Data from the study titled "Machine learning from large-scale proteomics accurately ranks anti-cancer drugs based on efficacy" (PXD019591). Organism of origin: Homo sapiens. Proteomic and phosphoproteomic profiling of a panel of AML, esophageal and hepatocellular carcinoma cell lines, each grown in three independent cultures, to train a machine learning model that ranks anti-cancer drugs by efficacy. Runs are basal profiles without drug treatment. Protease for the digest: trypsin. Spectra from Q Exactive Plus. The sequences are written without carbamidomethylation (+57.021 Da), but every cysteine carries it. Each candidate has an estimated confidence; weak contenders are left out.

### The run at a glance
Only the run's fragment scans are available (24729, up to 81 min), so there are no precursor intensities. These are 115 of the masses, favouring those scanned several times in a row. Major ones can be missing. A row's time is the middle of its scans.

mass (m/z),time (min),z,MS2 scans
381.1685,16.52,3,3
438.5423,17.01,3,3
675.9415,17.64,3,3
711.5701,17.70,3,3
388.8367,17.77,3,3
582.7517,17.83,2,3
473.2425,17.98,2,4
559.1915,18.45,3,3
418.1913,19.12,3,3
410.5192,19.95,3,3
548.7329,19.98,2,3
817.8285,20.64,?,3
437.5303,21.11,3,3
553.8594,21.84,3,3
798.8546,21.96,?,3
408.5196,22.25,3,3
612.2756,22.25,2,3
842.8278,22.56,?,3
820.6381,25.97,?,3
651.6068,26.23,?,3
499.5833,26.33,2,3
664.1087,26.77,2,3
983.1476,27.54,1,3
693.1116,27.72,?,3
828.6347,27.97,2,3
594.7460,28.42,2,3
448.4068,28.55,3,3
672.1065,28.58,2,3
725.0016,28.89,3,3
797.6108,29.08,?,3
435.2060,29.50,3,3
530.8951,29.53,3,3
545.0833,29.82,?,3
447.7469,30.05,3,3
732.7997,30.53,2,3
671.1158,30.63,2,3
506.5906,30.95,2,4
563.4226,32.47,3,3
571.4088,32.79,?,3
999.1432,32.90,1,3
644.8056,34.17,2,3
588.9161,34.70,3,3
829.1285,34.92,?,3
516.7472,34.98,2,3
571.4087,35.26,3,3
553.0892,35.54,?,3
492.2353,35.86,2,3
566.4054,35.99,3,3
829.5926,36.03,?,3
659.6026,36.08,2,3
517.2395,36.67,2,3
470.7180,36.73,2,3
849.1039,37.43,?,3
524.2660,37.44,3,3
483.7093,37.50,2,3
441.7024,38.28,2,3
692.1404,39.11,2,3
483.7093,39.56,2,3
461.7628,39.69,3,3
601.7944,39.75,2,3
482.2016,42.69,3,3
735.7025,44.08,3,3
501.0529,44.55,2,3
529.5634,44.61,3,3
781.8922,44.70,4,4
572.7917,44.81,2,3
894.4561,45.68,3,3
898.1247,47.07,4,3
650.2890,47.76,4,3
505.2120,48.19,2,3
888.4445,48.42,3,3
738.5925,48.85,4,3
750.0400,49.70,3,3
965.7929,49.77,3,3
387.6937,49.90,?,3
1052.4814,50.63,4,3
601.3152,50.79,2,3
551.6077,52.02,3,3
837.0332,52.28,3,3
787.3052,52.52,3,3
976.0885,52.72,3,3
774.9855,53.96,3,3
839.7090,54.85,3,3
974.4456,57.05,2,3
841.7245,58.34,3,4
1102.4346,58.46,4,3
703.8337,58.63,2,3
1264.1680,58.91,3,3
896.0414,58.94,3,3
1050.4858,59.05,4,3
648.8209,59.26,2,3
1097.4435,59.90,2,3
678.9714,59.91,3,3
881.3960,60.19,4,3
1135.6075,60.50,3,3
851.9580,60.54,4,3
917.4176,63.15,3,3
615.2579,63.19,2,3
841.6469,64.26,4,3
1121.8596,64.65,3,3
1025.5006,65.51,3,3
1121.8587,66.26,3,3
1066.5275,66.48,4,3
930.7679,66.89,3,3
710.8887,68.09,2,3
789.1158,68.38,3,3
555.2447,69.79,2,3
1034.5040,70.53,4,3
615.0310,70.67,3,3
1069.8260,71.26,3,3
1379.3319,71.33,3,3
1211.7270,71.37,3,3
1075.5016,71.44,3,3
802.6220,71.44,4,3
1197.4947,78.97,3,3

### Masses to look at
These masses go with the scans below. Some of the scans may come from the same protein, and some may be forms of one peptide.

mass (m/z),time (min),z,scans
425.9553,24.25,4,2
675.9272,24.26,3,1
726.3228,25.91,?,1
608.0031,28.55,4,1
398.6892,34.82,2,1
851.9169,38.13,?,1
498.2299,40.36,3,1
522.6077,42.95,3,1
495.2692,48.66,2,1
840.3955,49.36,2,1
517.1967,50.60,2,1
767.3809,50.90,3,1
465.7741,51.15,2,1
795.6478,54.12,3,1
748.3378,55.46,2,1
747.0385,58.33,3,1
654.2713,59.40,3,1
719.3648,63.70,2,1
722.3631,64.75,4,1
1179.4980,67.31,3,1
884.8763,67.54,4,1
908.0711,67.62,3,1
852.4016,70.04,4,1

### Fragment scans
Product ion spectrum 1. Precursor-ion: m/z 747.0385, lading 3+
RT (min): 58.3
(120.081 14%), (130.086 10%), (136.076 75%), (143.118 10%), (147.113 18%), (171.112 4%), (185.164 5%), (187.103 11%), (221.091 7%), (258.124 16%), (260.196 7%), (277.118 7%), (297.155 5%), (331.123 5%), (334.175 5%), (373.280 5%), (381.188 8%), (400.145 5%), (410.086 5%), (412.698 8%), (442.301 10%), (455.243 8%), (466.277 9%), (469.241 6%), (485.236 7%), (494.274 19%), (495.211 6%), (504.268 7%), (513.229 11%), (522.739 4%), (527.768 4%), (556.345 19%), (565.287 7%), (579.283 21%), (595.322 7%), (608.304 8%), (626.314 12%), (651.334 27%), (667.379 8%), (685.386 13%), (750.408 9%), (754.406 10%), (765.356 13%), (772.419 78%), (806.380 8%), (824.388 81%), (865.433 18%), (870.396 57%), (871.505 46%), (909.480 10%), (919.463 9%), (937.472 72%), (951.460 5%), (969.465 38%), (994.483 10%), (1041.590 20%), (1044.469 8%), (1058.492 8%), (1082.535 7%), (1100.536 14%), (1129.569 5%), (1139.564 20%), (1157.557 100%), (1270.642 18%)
Possible peptides:
- VGSHITGGDIYGIVSENS[Phospho]LIK (confident, 99%)
Protein: V-type proton ATPase catalytic subunit A (ATP6V1A, P38606)
Annotation: 1157.557 [b12], 824.388 [b9], 772.419 [y7-H3PO4], 136.076 [imm. Y], 937.472 [b10], 870.396 [y7], 969.465 [y8], 579.283 [b12 2+], 1041.590 [y10-H3PO4], 1139.564 [y10], 556.345 [y5-H3PO4], 494.274 [b5], 147.113 [y1], 1270.642 [b13], 1100.536 [b11], 765.356 [y6-H2O], 685.386 [y6-H3PO4], 130.086 [y1-NH3], 442.301 [y4-H3PO4], 143.118 [int GI-CO], 909.480 [a10], 466.277 [a5], 919.463 [b10-H2O], 806.380 [b9-H2O], 381.188 [b4], 412.698 [b9 2+], 595.322 [b6], 260.196 [y2], 485.236 [y8 2+], 221.091 [int YG], 469.241 [b10 2+], 373.280 [y3], 334.175 [int IYG], 1129.569 [a12], 331.123 [int SEN], 951.460 [y8-H2O], 171.112 [int GI]

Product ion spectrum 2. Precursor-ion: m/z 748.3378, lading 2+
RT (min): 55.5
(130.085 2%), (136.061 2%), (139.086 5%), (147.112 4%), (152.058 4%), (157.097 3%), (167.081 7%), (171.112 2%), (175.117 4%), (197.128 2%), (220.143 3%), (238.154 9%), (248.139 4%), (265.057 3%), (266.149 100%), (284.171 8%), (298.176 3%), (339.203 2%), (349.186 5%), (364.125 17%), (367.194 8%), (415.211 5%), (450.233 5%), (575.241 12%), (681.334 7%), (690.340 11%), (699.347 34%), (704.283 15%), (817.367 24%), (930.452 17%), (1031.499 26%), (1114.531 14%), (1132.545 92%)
Possible peptides:
- S[Phospho]PVTTLLECMHK (confident, 99%)
Protein: Double-stranded RNA-specific adenosine deaminase (ADAR, P55265)
Annotation: 266.149 [b3-H3PO4], 1132.545 [y9], 699.347 [precursor-H3PO4 2+], 1031.499 [y8], 817.367 [y6], 930.452 [y7], 364.125 [b3], 704.283 [y5], 1114.531 [b10-H3PO4], 575.241 [y4], 284.171 [y2], 367.194 [b4-H3PO4], 167.081 [b2-H3PO4], 415.211 [y3], 147.112 [y1], 265.057 [b2], 298.176 [int PVT], 197.128 [int PV], 130.085 [y1-NH3]

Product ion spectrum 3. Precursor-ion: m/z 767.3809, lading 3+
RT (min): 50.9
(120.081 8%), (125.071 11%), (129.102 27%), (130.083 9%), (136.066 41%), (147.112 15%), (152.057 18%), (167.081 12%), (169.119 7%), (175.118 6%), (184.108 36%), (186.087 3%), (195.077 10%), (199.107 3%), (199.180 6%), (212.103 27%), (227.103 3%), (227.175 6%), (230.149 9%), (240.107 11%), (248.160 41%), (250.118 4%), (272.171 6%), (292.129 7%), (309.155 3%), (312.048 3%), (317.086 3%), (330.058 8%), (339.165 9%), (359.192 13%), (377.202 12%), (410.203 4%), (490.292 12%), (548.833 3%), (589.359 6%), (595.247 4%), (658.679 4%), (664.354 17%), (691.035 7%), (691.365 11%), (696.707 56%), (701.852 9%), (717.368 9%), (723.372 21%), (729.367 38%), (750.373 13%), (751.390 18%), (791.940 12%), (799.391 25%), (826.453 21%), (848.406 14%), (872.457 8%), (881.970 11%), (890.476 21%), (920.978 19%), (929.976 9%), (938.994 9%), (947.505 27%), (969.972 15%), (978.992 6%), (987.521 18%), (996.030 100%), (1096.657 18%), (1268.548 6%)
Possible peptides:
- NPPNQS[Phospho]SNERPPSLLVIETK (probable, 95%)
- NPPNQSS[Phospho]NERPPSLLVIETK (unlikely, 5%)
The fragments leave the site open.
Protein: U2 snRNP-associated SURP motif-containing protein (U2SURP, O15042)
Annotation (first sequence): 996.030 [y18-H3PO4 2+], 248.160 [y2], 729.367 [y19 3+], 184.108 [a2], 947.505 [y17-H3PO4 2+], 129.102 [y1-H2O], 212.103 [b2], 826.453 [y15-H3PO4 2+], 890.476 [y16-H3PO4 2+], 1096.657 [y10], 147.112 [y1], 359.192 [y3-H2O], 490.292 [y4], 791.940 [y14 2+], 377.202 [y3], 195.077 [b2-NH3], 230.149 [y2-H2O], 292.129 [b3-NH3], 227.175 [int LL], 199.180 [int LL-CO], 589.359 [y5], 548.833 [y10 2+], 309.155 [b3]

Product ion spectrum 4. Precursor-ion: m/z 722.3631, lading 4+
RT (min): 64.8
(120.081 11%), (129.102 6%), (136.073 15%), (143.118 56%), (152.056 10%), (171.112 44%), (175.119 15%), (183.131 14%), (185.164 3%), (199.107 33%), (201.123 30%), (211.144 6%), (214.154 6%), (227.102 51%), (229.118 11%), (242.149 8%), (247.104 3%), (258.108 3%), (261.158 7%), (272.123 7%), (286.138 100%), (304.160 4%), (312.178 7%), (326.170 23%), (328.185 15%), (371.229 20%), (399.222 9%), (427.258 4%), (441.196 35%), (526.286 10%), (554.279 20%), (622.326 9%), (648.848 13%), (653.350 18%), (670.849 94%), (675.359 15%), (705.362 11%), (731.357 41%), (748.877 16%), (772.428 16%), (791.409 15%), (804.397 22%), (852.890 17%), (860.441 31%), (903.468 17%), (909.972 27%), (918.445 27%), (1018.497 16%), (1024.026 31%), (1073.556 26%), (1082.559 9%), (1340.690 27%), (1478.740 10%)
Possible peptides:
- GLDIPEVDLVIQSS[Phospho]PPKDVESYIHR (confident, 98%)
Protein: Nucleolar RNA helicase 2 (DDX21, Q9NR30)
Annotation: 286.138 [b3], 670.849 [y11 2+], 143.118 [a2], 227.102 [int PE], 171.112 [b2], 441.196 [int PEVD], 199.107 [int PE-CO], 201.123 [int LD-CO], 1340.690 [y11], 918.445 [y15 2+], 326.170 [int DIP], 804.397 [y6], 554.279 [int PEVDL], 371.229 [a4], 653.350 [int PEVDLV], 903.468 [y7], 852.890 [y14-H2O 2+], 748.877 [y13-H3PO4 2+], 1018.497 [y8], 175.119 [y1], 328.185 [int VDL], 675.359 [y5], 136.073 [imm. Y], 705.362 [y12-H3PO4 2+], 229.118 [int LD], 622.326 [y10 2+], 1082.559 [y19-H3PO4 2+], 399.222 [b4], 242.149 [int IQ], 312.178 [y2], 214.154 [int IQ-CO], 211.144 [int IP], 427.258 [int VDLV]

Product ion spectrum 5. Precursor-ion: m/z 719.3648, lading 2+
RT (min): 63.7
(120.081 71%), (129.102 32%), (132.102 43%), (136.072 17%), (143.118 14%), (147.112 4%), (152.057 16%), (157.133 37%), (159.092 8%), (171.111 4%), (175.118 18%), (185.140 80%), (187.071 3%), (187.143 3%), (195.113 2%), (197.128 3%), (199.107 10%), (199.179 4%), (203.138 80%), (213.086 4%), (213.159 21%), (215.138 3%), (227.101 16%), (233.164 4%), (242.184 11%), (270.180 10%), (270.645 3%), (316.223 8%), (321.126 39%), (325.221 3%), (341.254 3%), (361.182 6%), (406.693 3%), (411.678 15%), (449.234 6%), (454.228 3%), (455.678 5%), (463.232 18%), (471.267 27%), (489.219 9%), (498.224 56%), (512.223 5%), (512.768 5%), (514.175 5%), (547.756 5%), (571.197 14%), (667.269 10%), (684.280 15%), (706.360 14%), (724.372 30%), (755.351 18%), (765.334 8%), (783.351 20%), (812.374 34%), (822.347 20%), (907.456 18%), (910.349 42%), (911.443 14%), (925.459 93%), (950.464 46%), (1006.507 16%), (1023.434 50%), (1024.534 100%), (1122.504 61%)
Possible peptides:
- IKT[Phospho]EDGEGIVIAL (confident, 99%)
Protein: Forkhead box protein K2 (FOXK2, Q01167)
Annotation: 1024.534 [b10-H3PO4], 925.459 [b9-H3PO4], 203.138 [y2], 1122.504 [b10], 1023.434 [b9], 132.102 [y1], 910.349 [b8], 812.374 [b8-H3PO4], 213.159 [int IV], 463.232 [b9-H3PO4 2+], 755.351 [b7-H3PO4], 143.118 [int GI-CO], 242.184 [b2], 270.180 [int GIV], 667.269 [b5], 316.223 [y3], 512.223 [b9 2+], 455.678 [b8 2+], 512.768 [b10-H3PO4 2+], 171.111 [int GI], 406.693 [b8-H3PO4 2+], 187.071 [int GE], 325.221 [b3-H3PO4]

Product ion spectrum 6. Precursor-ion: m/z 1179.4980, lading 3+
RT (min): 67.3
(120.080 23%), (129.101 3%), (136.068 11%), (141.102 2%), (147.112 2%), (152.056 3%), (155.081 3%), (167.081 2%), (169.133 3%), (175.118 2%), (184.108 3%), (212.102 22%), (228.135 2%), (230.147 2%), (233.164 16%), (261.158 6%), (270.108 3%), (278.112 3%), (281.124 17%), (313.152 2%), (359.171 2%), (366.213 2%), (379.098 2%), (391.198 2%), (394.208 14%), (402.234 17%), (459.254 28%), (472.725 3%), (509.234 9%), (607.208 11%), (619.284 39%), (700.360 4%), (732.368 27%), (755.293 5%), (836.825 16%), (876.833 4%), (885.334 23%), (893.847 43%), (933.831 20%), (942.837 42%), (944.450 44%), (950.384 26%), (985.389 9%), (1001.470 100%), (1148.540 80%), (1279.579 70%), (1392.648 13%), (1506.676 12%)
Possible peptides:
- LFPNS[Phospho]LDQTDMHGDSEYNIMFGPDICGPGTK (unlikely, 35%)
- LFPNSLDQTDMHGDS[Phospho]EYNIMFGPDICGPGTK (unlikely, 35%)
- LFPNSLDQT[Phospho]DMHGDSEYNIMFGPDICGPGTK (unlikely, 15%)
The fragments leave the site open.
Protein: Calreticulin (CALR, P27797)
Annotation (first sequence): 1001.470 [y10], 1148.540 [y11], 1279.579 [y12], 944.450 [y9], 619.284 [y6], 459.254 [y5], 732.368 [y7], 120.080 [imm. F], 212.102 [int PN], 402.234 [y4], 233.164 [a2], 1392.648 [y13], 607.208 [int PNS[Phospho]LD], 261.158 [b2], 472.725 [y9 2+], 129.101 [y1-H2O], 155.081 [int GP], 184.108 [int PN-CO], 270.108 [int GPD], 278.112 [int YN], 359.171 [int FPN], 147.112 [y1], 379.098 [int PNS[Phospho]], 391.198 [int YNI], 313.152 [int GPGT], 228.135 [int NI], 230.147 [y2-H2O]

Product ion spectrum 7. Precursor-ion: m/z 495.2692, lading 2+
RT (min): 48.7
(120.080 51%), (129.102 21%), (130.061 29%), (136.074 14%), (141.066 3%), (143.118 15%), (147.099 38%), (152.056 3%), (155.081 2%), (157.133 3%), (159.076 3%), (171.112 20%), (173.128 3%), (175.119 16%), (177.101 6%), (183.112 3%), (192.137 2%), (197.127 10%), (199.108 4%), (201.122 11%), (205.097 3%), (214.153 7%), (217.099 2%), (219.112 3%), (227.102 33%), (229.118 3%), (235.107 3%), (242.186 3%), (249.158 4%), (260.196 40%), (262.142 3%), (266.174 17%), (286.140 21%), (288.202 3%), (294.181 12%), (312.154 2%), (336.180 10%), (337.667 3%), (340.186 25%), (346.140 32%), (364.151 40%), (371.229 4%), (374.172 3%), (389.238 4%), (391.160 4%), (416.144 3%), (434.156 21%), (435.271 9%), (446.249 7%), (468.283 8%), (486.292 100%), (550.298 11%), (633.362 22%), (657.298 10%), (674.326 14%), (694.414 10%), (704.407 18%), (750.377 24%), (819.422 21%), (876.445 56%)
Possible peptides:
- LGDAFPELK (confident, 99%)
Protein: Alanine--tRNA ligase, cytoplasmic (AARS1, P49588)
Annotation: 486.292 [y4], 876.445 [y8], 120.080 [imm. F], 260.196 [y2], 227.102 [int PE], 340.186 [int PEL], 633.362 [y5], 819.422 [y7], 129.102 [y1-H2O], 286.140 [b3], 171.112 [b2], 143.118 [a2], 468.283 [y4-H2O], 391.160 [int GDAF], 389.238 [y3], 371.229 [y3-H2O], 199.108 [int PE-CO], 374.172 [int FPE], 242.186 [y2-H2O], 219.112 [int AF]

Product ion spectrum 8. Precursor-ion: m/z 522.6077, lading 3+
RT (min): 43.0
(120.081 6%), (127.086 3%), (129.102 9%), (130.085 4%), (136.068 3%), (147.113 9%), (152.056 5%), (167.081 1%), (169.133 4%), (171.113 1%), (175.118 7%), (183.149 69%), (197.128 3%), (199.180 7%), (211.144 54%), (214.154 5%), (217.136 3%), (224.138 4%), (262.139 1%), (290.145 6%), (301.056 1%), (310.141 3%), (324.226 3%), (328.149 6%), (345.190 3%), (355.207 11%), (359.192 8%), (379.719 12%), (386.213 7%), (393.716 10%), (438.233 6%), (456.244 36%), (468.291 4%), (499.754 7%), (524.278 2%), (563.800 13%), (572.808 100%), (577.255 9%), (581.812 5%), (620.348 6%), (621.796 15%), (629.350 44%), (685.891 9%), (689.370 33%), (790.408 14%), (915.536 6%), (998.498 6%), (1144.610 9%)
Possible peptides:
- PLLPTRPPAS[Phospho]PPDK (probable, 95%)
- PLLPT[Phospho]RPPASPPDK (unlikely, 5%)
The fragments leave the site open.
Protein: Transcription factor Gibbin (AHDC1, Q5TGY3)
Annotation (first sequence): 572.808 [y11-H3PO4 2+], 183.149 [a2], 211.144 [b2], 629.350 [y12-H3PO4 2+], 456.244 [y4], 621.796 [y11 2+], 790.408 [y8-H3PO4], 355.207 [int PTR], 147.113 [y1], 685.891 [y13-H3PO4 2+], 129.102 [y1-H2O], 1144.610 [y11-H3PO4], 359.192 [y3], 438.233 [y4-H2O], 620.348 [int PTRPPA], 130.085 [y1-NH3], 468.291 [int LPTR], 324.226 [b3], 310.141 [int PPD], 524.278 [y10-H3PO4 2+], 262.139 [y2]

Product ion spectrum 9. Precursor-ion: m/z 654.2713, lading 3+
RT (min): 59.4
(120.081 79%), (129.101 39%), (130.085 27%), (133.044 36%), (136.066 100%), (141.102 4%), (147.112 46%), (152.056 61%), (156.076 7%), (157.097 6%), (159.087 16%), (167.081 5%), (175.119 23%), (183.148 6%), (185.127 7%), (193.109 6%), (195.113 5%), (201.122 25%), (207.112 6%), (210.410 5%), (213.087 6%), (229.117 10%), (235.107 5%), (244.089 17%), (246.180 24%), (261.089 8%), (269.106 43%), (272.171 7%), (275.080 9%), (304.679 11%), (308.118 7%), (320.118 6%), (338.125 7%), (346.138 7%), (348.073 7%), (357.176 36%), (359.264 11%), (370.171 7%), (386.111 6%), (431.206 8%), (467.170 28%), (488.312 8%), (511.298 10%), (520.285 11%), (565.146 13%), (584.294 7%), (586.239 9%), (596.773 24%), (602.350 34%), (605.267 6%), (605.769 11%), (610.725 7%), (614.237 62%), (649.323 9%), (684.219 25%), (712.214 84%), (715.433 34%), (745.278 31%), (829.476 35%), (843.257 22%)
Possible peptides:
- HMS[Phospho]EFMECNLNELVK (confident, 99%)
Protein: Proteasome subunit alpha type-1 (PSMA1, P25786)
Annotation: 712.214 [b5], 120.081 [imm. F], 614.237 [b5-H3PO4], 147.112 [y1], 269.106 [b2], 129.101 [y1-H2O], 133.044 [imm. C(cam)], 357.176 [int LNE], 829.476 [y7], 602.350 [y5], 715.433 [y6], 745.278 [b6-H3PO4], 467.170 [b4-H3PO4], 130.085 [y1-NH3], 684.219 [a5], 246.180 [y2], 843.257 [b6], 565.146 [b4], 359.264 [y3], 275.080 [int CN], 261.089 [int ME], 338.125 [b3-H3PO4]

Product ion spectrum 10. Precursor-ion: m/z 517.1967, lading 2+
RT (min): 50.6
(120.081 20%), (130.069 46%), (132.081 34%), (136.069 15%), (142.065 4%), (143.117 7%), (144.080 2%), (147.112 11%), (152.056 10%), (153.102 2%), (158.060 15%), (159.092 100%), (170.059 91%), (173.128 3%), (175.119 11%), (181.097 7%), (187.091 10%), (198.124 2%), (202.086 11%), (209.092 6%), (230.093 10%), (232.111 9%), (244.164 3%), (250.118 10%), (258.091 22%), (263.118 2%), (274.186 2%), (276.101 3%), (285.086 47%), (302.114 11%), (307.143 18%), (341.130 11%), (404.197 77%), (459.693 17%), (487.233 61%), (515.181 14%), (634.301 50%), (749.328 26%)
Possible peptides:
- WDFT[Phospho]PCK (confident, 99%)
Protein: V-type proton ATPase catalytic subunit A (ATP6V1A, P38606)
Annotation: 159.092 [imm. W], 404.197 [y3], 487.233 [y4-H3PO4], 634.301 [y5-H3PO4], 749.328 [y6-H3PO4], 258.091 [int PC], 120.081 [imm. F], 307.143 [y2], 302.114 [b2], 147.112 [y1]

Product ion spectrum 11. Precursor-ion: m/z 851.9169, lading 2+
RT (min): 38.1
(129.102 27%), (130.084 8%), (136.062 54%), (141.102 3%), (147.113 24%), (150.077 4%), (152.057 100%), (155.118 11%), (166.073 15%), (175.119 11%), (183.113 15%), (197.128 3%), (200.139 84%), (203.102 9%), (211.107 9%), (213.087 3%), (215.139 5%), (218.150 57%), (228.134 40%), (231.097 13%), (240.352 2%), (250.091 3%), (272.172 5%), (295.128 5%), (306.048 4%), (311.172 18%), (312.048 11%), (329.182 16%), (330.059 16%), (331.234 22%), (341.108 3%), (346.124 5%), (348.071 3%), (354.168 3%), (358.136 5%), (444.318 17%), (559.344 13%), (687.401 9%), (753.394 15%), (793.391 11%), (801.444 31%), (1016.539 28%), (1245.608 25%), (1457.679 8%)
Possible peptides:
- NLTEDNSQNQDLIAK (confident, 99%)
Protein: Ataxin-10 (ATXN10, Q9UBB4)
Annotation: 200.139 [a2], 218.150 [y2], 228.134 [b2], 801.444 [y7], 1016.539 [y9], 129.102 [y1-H2O], 1245.608 [y11], 147.113 [y1], 331.234 [y3], 311.172 [b3-H2O], 444.318 [y4], 329.182 [b3], 231.097 [int TE], 559.344 [y5], 687.401 [y6], 203.102 [int TE-CO], 211.107 [b2-NH3], 1457.679 [y13-H2O], 130.084 [y1-NH3], 358.136 [int NQD], 346.124 [int TED], 215.139 [int LT], 197.128 [int LT-H2O], 213.087 [int TE-H2O]

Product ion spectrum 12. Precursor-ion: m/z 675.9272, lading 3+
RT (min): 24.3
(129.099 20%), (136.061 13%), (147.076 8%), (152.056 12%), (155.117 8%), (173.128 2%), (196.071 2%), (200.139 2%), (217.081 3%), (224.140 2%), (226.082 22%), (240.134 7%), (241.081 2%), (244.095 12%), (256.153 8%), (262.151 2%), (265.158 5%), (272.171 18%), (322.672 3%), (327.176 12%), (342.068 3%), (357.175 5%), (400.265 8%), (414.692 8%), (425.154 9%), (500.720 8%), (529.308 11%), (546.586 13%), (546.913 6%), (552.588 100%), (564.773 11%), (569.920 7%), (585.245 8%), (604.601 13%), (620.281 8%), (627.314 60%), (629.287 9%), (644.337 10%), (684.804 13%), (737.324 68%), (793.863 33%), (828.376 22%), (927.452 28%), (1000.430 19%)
Possible peptides:
- S[Phospho]SSISEEKGDS[Phospho]DDEKPR (possible, 40%)
- SS[Phospho]SISEEKGDS[Phospho]DDEKPR (unlikely, 30%)
- SSS[Phospho]ISEEKGDS[Phospho]DDEKPR (unlikely, 30%)
The fragments leave the site open.
Protein: Apoptotic chromatin condensation inducer in the nucleus (ACIN1, Q9UKV3)
Annotation (first sequence): 737.324 [y13-H3PO4 2+], 627.314 [y5-NH3], 793.863 [y14-H3PO4 2+], 828.376 [y7-H3PO4], 1000.430 [y9-H3PO4], 272.171 [y2], 244.095 [b3-H3PO4], 529.308 [y4], 564.773 [y10-H3PO4 2+], 644.337 [y5], 629.287 [y11-H3PO4 2+], 500.720 [y9-H3PO4 2+], 256.153 [y4-H2O 2+], 414.692 [y7-H3PO4 2+], 400.265 [y3], 357.175 [b4-H3PO4], 265.158 [y4 2+], 322.672 [y5 2+], 217.081 [int SE], 342.068 [b3]

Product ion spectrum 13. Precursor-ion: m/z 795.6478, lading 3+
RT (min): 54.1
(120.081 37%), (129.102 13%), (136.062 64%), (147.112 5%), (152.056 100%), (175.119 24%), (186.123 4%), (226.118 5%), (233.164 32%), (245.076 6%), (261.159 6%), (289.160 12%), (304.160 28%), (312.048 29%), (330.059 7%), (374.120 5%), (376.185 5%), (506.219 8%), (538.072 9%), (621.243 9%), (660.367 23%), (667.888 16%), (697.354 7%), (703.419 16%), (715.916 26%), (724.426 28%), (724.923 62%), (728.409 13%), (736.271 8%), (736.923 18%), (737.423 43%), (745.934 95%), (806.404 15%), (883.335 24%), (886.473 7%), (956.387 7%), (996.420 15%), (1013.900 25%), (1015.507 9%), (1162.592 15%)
Possible peptides:
- LFDEEEDSS[Phospho]EKLFDDSDER (possible, 55%)
- LFDEEEDS[Phospho]SEKLFDDSDER (possible, 45%)
The fragments leave the site open.
Protein: 17S U2 SnRNP complex component HTATSF1 (HTATSF1, O43719)
Annotation (first sequence): 120.081 [imm. F], 233.164 [a2], 304.160 [y2], 1013.900 [y17-H3PO4 2+], 883.335 [y7], 175.119 [y1], 996.420 [y8], 621.243 [y5], 506.219 [y4], 736.271 [y6], 956.387 [y16-H3PO4 2+], 261.159 [b2], 376.185 [b3], 374.120 [int DEE]

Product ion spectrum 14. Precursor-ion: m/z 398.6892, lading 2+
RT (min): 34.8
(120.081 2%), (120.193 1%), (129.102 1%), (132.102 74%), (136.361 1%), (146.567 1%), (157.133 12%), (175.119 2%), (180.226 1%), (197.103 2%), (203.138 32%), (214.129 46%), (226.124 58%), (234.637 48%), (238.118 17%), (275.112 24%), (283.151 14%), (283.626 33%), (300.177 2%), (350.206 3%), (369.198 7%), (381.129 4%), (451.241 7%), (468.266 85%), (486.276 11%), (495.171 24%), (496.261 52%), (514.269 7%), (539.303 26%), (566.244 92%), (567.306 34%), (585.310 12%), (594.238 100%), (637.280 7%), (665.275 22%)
Possible peptides:
- RGS[Phospho]NVAL (confident, 99%)
Protein: Tyrosine-protein phosphatase non-receptor type 7 (PTPN7, P35236)
Annotation: 594.238 [b5], 566.244 [a5], 132.102 [y1], 496.261 [b5-H3PO4], 214.129 [b2], 203.138 [y2], 495.171 [b4], 665.275 [b6], 283.151 [b3-H3PO4], 637.280 [a6], 381.129 [b3], 197.103 [b2-NH3]

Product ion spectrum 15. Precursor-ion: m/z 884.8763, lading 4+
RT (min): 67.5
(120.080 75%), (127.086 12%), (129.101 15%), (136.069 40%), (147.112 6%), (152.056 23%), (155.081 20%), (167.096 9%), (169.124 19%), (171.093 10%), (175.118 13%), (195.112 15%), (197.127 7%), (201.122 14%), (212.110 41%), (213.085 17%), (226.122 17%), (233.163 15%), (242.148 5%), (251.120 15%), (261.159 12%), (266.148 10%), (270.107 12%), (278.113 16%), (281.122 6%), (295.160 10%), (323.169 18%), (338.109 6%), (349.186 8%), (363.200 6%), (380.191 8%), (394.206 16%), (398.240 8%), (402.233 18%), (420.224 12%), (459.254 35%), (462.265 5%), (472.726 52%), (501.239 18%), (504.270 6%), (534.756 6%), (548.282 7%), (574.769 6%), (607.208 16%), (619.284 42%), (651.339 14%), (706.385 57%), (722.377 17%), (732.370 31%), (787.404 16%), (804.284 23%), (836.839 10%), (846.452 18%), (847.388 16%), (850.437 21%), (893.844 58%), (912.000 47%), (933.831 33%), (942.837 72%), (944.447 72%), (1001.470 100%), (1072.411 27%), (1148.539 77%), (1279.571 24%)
Possible peptides:
- LFPNSLDQTDMHGDS[Phospho]EYNIMFGPDICGPGTK (unlikely, 30%)
- LFPNSLDQTDMHGDSEY[Phospho]NIMFGPDICGPGTK (unlikely, 20%)
- LFPNSLDQT[Phospho]DMHGDSEYNIMFGPDICGPGTK (unlikely, 20%)
- LFPNS[Phospho]LDQTDMHGDSEYNIMFGPDICGPGTK (unlikely, 15%)
The fragments leave the site open.
Protein: Calreticulin (CALR, P27797)
Annotation (first sequence): 1001.470 [y10], 1148.539 [y11], 120.080 [imm. F], 944.447 [y9], 472.726 [y9 2+], 619.284 [y6], 459.254 [y5], 732.370 [y7], 1279.571 [y12], 155.081 [int GP], 402.233 [y4], 501.239 [y10 2+], 213.085 [int PD], 278.113 [int YN], 847.388 [y8], 787.404 [b7], 129.101 [y1-H2O], 233.163 [a2], 201.122 [int SL], 261.159 [b2], 270.107 [int GPD], 127.086 [int GP-CO], 147.112 [y1], 574.769 [y11 2+]

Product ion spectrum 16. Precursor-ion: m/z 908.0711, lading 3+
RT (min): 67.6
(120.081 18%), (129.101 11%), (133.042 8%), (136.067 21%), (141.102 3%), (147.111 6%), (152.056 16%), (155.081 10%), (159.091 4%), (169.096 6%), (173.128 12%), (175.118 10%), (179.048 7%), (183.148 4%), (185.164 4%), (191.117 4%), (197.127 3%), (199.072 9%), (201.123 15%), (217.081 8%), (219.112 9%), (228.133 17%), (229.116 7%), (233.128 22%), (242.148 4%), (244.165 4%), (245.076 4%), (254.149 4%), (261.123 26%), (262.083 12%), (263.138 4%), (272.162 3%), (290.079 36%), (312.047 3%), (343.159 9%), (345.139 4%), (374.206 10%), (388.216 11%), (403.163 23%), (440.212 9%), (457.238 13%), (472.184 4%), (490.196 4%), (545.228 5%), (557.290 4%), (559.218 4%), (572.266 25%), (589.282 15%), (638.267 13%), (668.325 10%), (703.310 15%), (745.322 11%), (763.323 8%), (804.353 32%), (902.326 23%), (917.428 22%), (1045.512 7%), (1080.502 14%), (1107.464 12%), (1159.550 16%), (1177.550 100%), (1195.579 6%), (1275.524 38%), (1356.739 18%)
Possible peptides:
- CELSSSVQTDINLPYLTMDS[Phospho]SGPK (probable, 95%)
Protein: Stress-70 protein, mitochondrial (HSPA9, P38646)
Annotation: 1177.550 [y11-H3PO4], 1275.524 [y11], 290.079 [b2], 804.353 [y8-H3PO4], 261.123 [int PY], 572.266 [y6-H3PO4], 403.163 [b3], 902.326 [y8], 233.128 [int PY-CO], 917.428 [y9-H3PO4], 228.133 [int VQ], 589.282 [y11-H3PO4 2+], 703.310 [y7-H3PO4], 201.123 [int LS], 1080.502 [y10-H3PO4], 457.238 [y5-H3PO4], 638.267 [y11 2+], 1107.464 [b10], 262.083 [a2], 173.128 [int LS-CO], 129.101 [y1-H2O], 745.322 [b7-H2O], 388.216 [y4], 155.081 [int GP], 374.206 [int LPY], 199.072 [int TD-H2O], 343.159 [int DIN], 763.323 [b7], 217.081 [int TD], 133.042 [a1], 229.116 [int DI], 147.111 [y1], 559.218 [b5-H2O], 490.196 [b4], 345.139 [int QTD], 472.184 [b4-H2O], 244.165 [y2]

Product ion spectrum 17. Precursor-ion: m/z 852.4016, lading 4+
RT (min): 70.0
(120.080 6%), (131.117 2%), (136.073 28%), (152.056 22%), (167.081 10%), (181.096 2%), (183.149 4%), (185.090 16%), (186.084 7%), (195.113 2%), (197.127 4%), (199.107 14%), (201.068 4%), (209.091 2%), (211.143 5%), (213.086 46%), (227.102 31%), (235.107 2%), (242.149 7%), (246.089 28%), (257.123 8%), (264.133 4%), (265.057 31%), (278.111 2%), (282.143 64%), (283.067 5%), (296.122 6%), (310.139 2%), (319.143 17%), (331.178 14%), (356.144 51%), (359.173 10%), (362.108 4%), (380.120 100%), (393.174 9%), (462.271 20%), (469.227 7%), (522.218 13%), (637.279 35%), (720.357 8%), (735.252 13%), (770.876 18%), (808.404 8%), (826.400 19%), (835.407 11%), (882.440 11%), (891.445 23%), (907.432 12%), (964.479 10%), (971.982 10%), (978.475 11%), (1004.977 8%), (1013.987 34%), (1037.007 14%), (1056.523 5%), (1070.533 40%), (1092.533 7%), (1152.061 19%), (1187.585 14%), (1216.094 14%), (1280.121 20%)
Possible peptides:
- GGMIQTAEQYQFLHHTLALYAGQLPEEPS[Phospho]P (probable, 90%)
Protein: Tyrosine-protein phosphatase non-receptor type 7 (PTPN7, P35236)
Annotation: 380.120 [y3], 282.143 [y3-H3PO4], 356.144 [int PEE], 1070.533 [b19 2+], 637.279 [y6-H3PO4], 1013.987 [b18 2+], 227.102 [int PE], 265.057 [y2-H2O], 136.073 [imm. Y], 246.089 [b3], 891.445 [b24 3+], 1280.121 [b23 2+], 1152.061 [b20 2+], 185.090 [y2-H3PO4], 1216.094 [b22 2+], 1187.585 [b21 2+], 199.107 [int PE-CO], 331.178 [a4], 735.252 [y6], 978.475 [b17 2+], 359.173 [b4], 257.123 [int AGQ], 1004.977 [b18-H2O 2+], 186.084 [int GQ], 469.227 [int LPEE], 242.149 [int IQ], 120.080 [imm. F], 211.143 [int LP], 283.067 [y2], 362.108 [y3-H2O], 183.149 [int LP-CO], 235.107 [int YA], 209.091 [int PE-H2O]

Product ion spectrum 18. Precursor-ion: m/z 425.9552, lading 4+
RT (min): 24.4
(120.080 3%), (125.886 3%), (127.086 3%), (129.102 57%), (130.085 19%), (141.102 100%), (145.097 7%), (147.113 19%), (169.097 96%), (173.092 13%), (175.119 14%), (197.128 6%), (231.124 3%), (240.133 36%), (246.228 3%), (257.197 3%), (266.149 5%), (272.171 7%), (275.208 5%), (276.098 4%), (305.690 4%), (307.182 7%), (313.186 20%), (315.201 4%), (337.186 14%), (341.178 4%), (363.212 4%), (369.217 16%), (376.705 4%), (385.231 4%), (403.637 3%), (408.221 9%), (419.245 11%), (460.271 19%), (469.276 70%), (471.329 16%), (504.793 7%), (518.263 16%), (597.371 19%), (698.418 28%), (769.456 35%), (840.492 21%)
Possible peptides: no peptide assigned

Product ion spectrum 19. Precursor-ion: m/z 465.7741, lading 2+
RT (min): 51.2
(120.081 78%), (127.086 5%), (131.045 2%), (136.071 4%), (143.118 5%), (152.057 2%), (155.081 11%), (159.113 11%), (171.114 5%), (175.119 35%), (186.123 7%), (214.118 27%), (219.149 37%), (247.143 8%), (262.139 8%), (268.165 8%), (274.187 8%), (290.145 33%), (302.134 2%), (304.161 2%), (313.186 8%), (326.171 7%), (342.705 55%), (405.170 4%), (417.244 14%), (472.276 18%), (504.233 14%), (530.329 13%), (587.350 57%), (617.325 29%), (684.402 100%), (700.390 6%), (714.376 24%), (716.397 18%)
Possible peptides:
- VFPGLLER (confident, 99%)
Protein: Ataxin-10 (ATXN10, Q9UBB4)
Annotation: 684.402 [y6], 120.081 [imm. F], 587.350 [y5], 342.705 [y6 2+], 219.149 [a2], 175.119 [y1], 417.244 [y3], 530.329 [y4], 155.081 [int PG], 268.165 [int PGL], 247.143 [b2], 127.086 [int PG-CO], 171.114 [int GL], 143.118 [int GL-CO], 304.161 [y2]

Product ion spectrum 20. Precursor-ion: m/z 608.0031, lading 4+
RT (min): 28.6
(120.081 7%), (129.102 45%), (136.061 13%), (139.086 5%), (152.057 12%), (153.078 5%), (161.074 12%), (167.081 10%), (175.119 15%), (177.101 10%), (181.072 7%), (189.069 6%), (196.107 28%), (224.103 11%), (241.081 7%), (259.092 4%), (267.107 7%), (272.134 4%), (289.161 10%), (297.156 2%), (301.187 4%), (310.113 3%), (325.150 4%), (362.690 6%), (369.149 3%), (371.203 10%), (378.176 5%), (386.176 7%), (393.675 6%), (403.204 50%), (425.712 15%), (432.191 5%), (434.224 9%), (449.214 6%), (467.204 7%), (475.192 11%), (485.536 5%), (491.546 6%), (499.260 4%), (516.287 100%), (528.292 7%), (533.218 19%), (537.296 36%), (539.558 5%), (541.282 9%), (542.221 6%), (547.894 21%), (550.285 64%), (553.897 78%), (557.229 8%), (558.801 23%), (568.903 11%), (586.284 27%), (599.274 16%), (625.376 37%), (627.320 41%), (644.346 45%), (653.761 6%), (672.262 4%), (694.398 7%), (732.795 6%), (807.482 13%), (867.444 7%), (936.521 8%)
Possible peptides:
- GMKDDKEEEEDGTGS[Phospho]PQLNNR (confident, 98%)
Protein: Beta-arrestin-1 (ARRB1, P49407)
Annotation: 516.287 [y4], 403.204 [y3], 644.346 [y5], 627.320 [y5-NH3], 175.119 [y1], 161.074 [a2], 371.203 [y6 2+], 289.161 [y2], 434.224 [y8-H3PO4 2+], 867.444 [y8-H3PO4], 467.204 [b8 2+], 386.176 [y3-NH3], 732.795 [b13 2+], 362.690 [y6-NH3 2+], 393.675 [b7-H2O 2+], 189.069 [b2], 653.761 [b11 2+], 432.191 [b4], 499.260 [y4-NH3], 272.134 [y2-NH3]

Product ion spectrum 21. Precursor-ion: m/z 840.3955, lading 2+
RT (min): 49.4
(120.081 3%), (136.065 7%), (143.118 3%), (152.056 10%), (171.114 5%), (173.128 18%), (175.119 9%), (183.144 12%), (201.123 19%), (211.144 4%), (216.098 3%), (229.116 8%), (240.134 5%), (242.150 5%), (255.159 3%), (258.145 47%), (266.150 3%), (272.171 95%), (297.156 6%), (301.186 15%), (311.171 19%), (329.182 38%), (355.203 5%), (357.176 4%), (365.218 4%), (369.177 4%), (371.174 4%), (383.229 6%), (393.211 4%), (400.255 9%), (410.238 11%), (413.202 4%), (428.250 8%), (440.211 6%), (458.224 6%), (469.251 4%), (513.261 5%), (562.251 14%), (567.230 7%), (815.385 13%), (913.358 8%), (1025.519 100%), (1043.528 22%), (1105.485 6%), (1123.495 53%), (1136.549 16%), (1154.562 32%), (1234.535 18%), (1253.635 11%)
Possible peptides:
- SLGAVEPICSVNT[Phospho]PR (confident, 99%)
Protein: Tyrosine-protein phosphatase non-receptor type 7 (PTPN7, P35236)
Annotation: 1025.519 [y9-H3PO4], 272.171 [y2], 1123.495 [y9], 258.145 [b3], 329.182 [b4], 1154.562 [y10-H3PO4], 311.171 [b4-H2O], 201.123 [b2], 173.128 [a2], 1234.535 [y10-H2O], 301.186 [a4], 562.251 [y9 2+], 815.385 [y7-H3PO4], 1253.635 [y11-H3PO4], 410.238 [b5-H2O], 400.255 [a5], 175.119 [y1], 229.116 [int VE], 913.358 [y7], 428.250 [b5], 567.230 [y4], 1105.485 [y9-H2O], 240.134 [b3-H2O], 171.114 [int LG], 513.261 [y9-H3PO4 2+], 242.150 [int LGA], 469.251 [y4-H3PO4], 371.174 [int PIC], 211.144 [int PI], 357.176 [int GAVE], 143.118 [int LG-CO]

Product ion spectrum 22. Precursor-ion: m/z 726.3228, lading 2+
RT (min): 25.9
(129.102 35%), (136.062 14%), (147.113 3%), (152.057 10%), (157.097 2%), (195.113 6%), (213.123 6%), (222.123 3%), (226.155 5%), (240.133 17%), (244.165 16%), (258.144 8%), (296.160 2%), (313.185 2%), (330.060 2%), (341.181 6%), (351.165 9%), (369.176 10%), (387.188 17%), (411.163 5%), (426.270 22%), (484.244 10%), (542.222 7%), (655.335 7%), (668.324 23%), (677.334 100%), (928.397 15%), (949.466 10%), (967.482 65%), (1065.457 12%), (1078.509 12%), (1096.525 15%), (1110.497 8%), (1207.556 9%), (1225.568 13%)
Possible peptides:
- KEEPSQNDIS[Phospho]PK (confident, 99%)
Protein: Nucleolar RNA helicase 2 (DDX21, Q9NR30)
Annotation: 677.334 [precursor-H3PO4 2+], 967.482 [y9-H3PO4], 129.102 [y1-H2O], 426.270 [y4-H3PO4], 240.133 [b2-H2O], 387.188 [b3], 244.165 [y2], 928.397 [b8], 1096.525 [y10-H3PO4], 1225.568 [y11-H3PO4], 1065.457 [y9], 369.176 [b3-H2O], 484.244 [b4], 1207.556 [b11-H3PO4], 258.144 [b2], 1110.497 [b10-H3PO4], 542.222 [int PSQND], 655.335 [y6-H3PO4], 411.163 [y3], 226.155 [y2-H2O], 147.113 [y1], 313.185 [y3-H3PO4]

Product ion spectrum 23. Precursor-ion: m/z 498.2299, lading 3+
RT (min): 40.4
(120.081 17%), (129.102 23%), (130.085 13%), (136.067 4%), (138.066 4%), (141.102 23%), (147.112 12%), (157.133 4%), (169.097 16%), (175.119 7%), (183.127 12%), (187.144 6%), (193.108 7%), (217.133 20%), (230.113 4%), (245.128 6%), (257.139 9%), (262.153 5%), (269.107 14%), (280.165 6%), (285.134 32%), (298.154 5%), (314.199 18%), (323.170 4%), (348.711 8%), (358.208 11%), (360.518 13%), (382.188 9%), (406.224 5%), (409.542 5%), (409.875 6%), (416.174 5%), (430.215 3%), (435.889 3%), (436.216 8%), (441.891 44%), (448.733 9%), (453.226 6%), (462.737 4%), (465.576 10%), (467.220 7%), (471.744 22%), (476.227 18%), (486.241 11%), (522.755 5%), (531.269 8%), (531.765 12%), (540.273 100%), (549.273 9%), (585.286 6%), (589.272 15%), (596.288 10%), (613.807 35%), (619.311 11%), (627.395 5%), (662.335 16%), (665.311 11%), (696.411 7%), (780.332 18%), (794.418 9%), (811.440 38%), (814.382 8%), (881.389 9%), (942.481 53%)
Possible peptides:
- APFHMDS[Phospho]LRPNK (confident, 99%)
Protein: E3 ubiquitin-protein ligase TRIM38 (TRIM38, O00635)
Annotation: 540.273 [y9-H3PO4 2+], 942.481 [y8-H3PO4], 811.440 [y7-H3PO4], 613.807 [y10-H3PO4 2+], 285.134 [int FH], 141.102 [a2], 129.102 [y1-H2O], 471.744 [y8-H3PO4 2+], 217.133 [int PF-CO], 314.199 [y5 2+], 120.081 [imm. F], 169.097 [b2], 662.335 [y11-H3PO4 2+], 269.107 [int HM], 130.085 [y1-NH3], 147.112 [y1], 358.208 [y3], 465.576 [precursor-H3PO4 3+], 257.139 [int FH-CO], 382.188 [int PFH], 881.389 [b8-H3PO4], 348.711 [y6-H3PO4 2+], 696.411 [y6-H3PO4], 453.226 [b4], 245.128 [int PF], 416.174 [int FHM], 406.224 [y7-H3PO4 2+], 298.154 [b3-H2O], 627.395 [y5]

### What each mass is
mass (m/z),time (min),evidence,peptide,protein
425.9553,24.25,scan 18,not assigned,-
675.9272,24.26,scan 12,S[Phospho]SSISEEKGDS[Phospho]DDEKPR (site uncertain),ACIN1
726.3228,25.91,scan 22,KEEPSQNDIS[Phospho]PK,DDX21
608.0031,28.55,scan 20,GMKDDKEEEEDGTGS[Phospho]PQLNNR,ARRB1
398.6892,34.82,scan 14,RGS[Phospho]NVAL,PTPN7
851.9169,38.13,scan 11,NLTEDNSQNQDLIAK,ATXN10
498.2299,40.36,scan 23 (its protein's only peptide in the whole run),APFHMDS[Phospho]LRPNK,TRIM38 (rests on one peptide)
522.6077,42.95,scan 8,PLLPTRPPAS[Phospho]PPDK (site uncertain),AHDC1
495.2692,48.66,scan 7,LGDAFPELK,AARS1
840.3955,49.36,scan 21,SLGAVEPICSVNT[Phospho]PR,PTPN7
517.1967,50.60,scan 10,WDFT[Phospho]PCK,ATP6V1A
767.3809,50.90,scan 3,NPPNQS[Phospho]SNERPPSLLVIETK (site uncertain),U2SURP
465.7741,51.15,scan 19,VFPGLLER,ATXN10
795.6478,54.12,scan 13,LFDEEEDSS[Phospho]EKLFDDSDER (site uncertain),HTATSF1
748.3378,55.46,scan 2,S[Phospho]PVTTLLECMHK,ADAR
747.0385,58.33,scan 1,VGSHITGGDIYGIVSENS[Phospho]LIK,ATP6V1A
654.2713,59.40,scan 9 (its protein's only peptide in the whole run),HMS[Phospho]EFMECNLNELVK,PSMA1 (rests on one peptide)
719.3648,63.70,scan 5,IKT[Phospho]EDGEGIVIAL,FOXK2
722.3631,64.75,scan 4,GLDIPEVDLVIQSS[Phospho]PPKDVESYIHR,DDX21
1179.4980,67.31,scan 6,LFPNS[Phospho]LDQTDMHGDSEYNIMFGPDICGPGTK (site uncertain),CALR
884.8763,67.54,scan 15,LFPNSLDQTDMHGDS[Phospho]EYNIMFGPDICGPGTK (site uncertain),CALR
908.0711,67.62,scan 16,CELSSSVQTDINLPYLTMDS[Phospho]SGPK,HSPA9
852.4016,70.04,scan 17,GGMIQTAEQYQFLHHTLALYAGQLPEEPS[Phospho]P,PTPN7

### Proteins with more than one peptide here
- Scans 1 and 10: 2 peptides of V-type proton ATPase catalytic subunit A (ATP6V1A, P38606). These scans cover residues 133-139 and 143-163 of its 617 residues.
- Scans 4 and 22: 2 peptides of Nucleolar RNA helicase 2 (DDX21, Q9NR30). These scans cover residues 80-91 and 500-524 of its 783 residues.
- Scans 11 and 19: 2 peptides of Ataxin-10 (ATXN10, Q9UBB4). These scans cover residues 325-332 and 424-438 of its 475 residues.
- Scans 14, 17 and 21: 3 peptides of Tyrosine-protein phosphatase non-receptor type 7 (PTPN7, P35236). These scans cover residues 42-48, 54-68 and 331-360 of its 360 residues.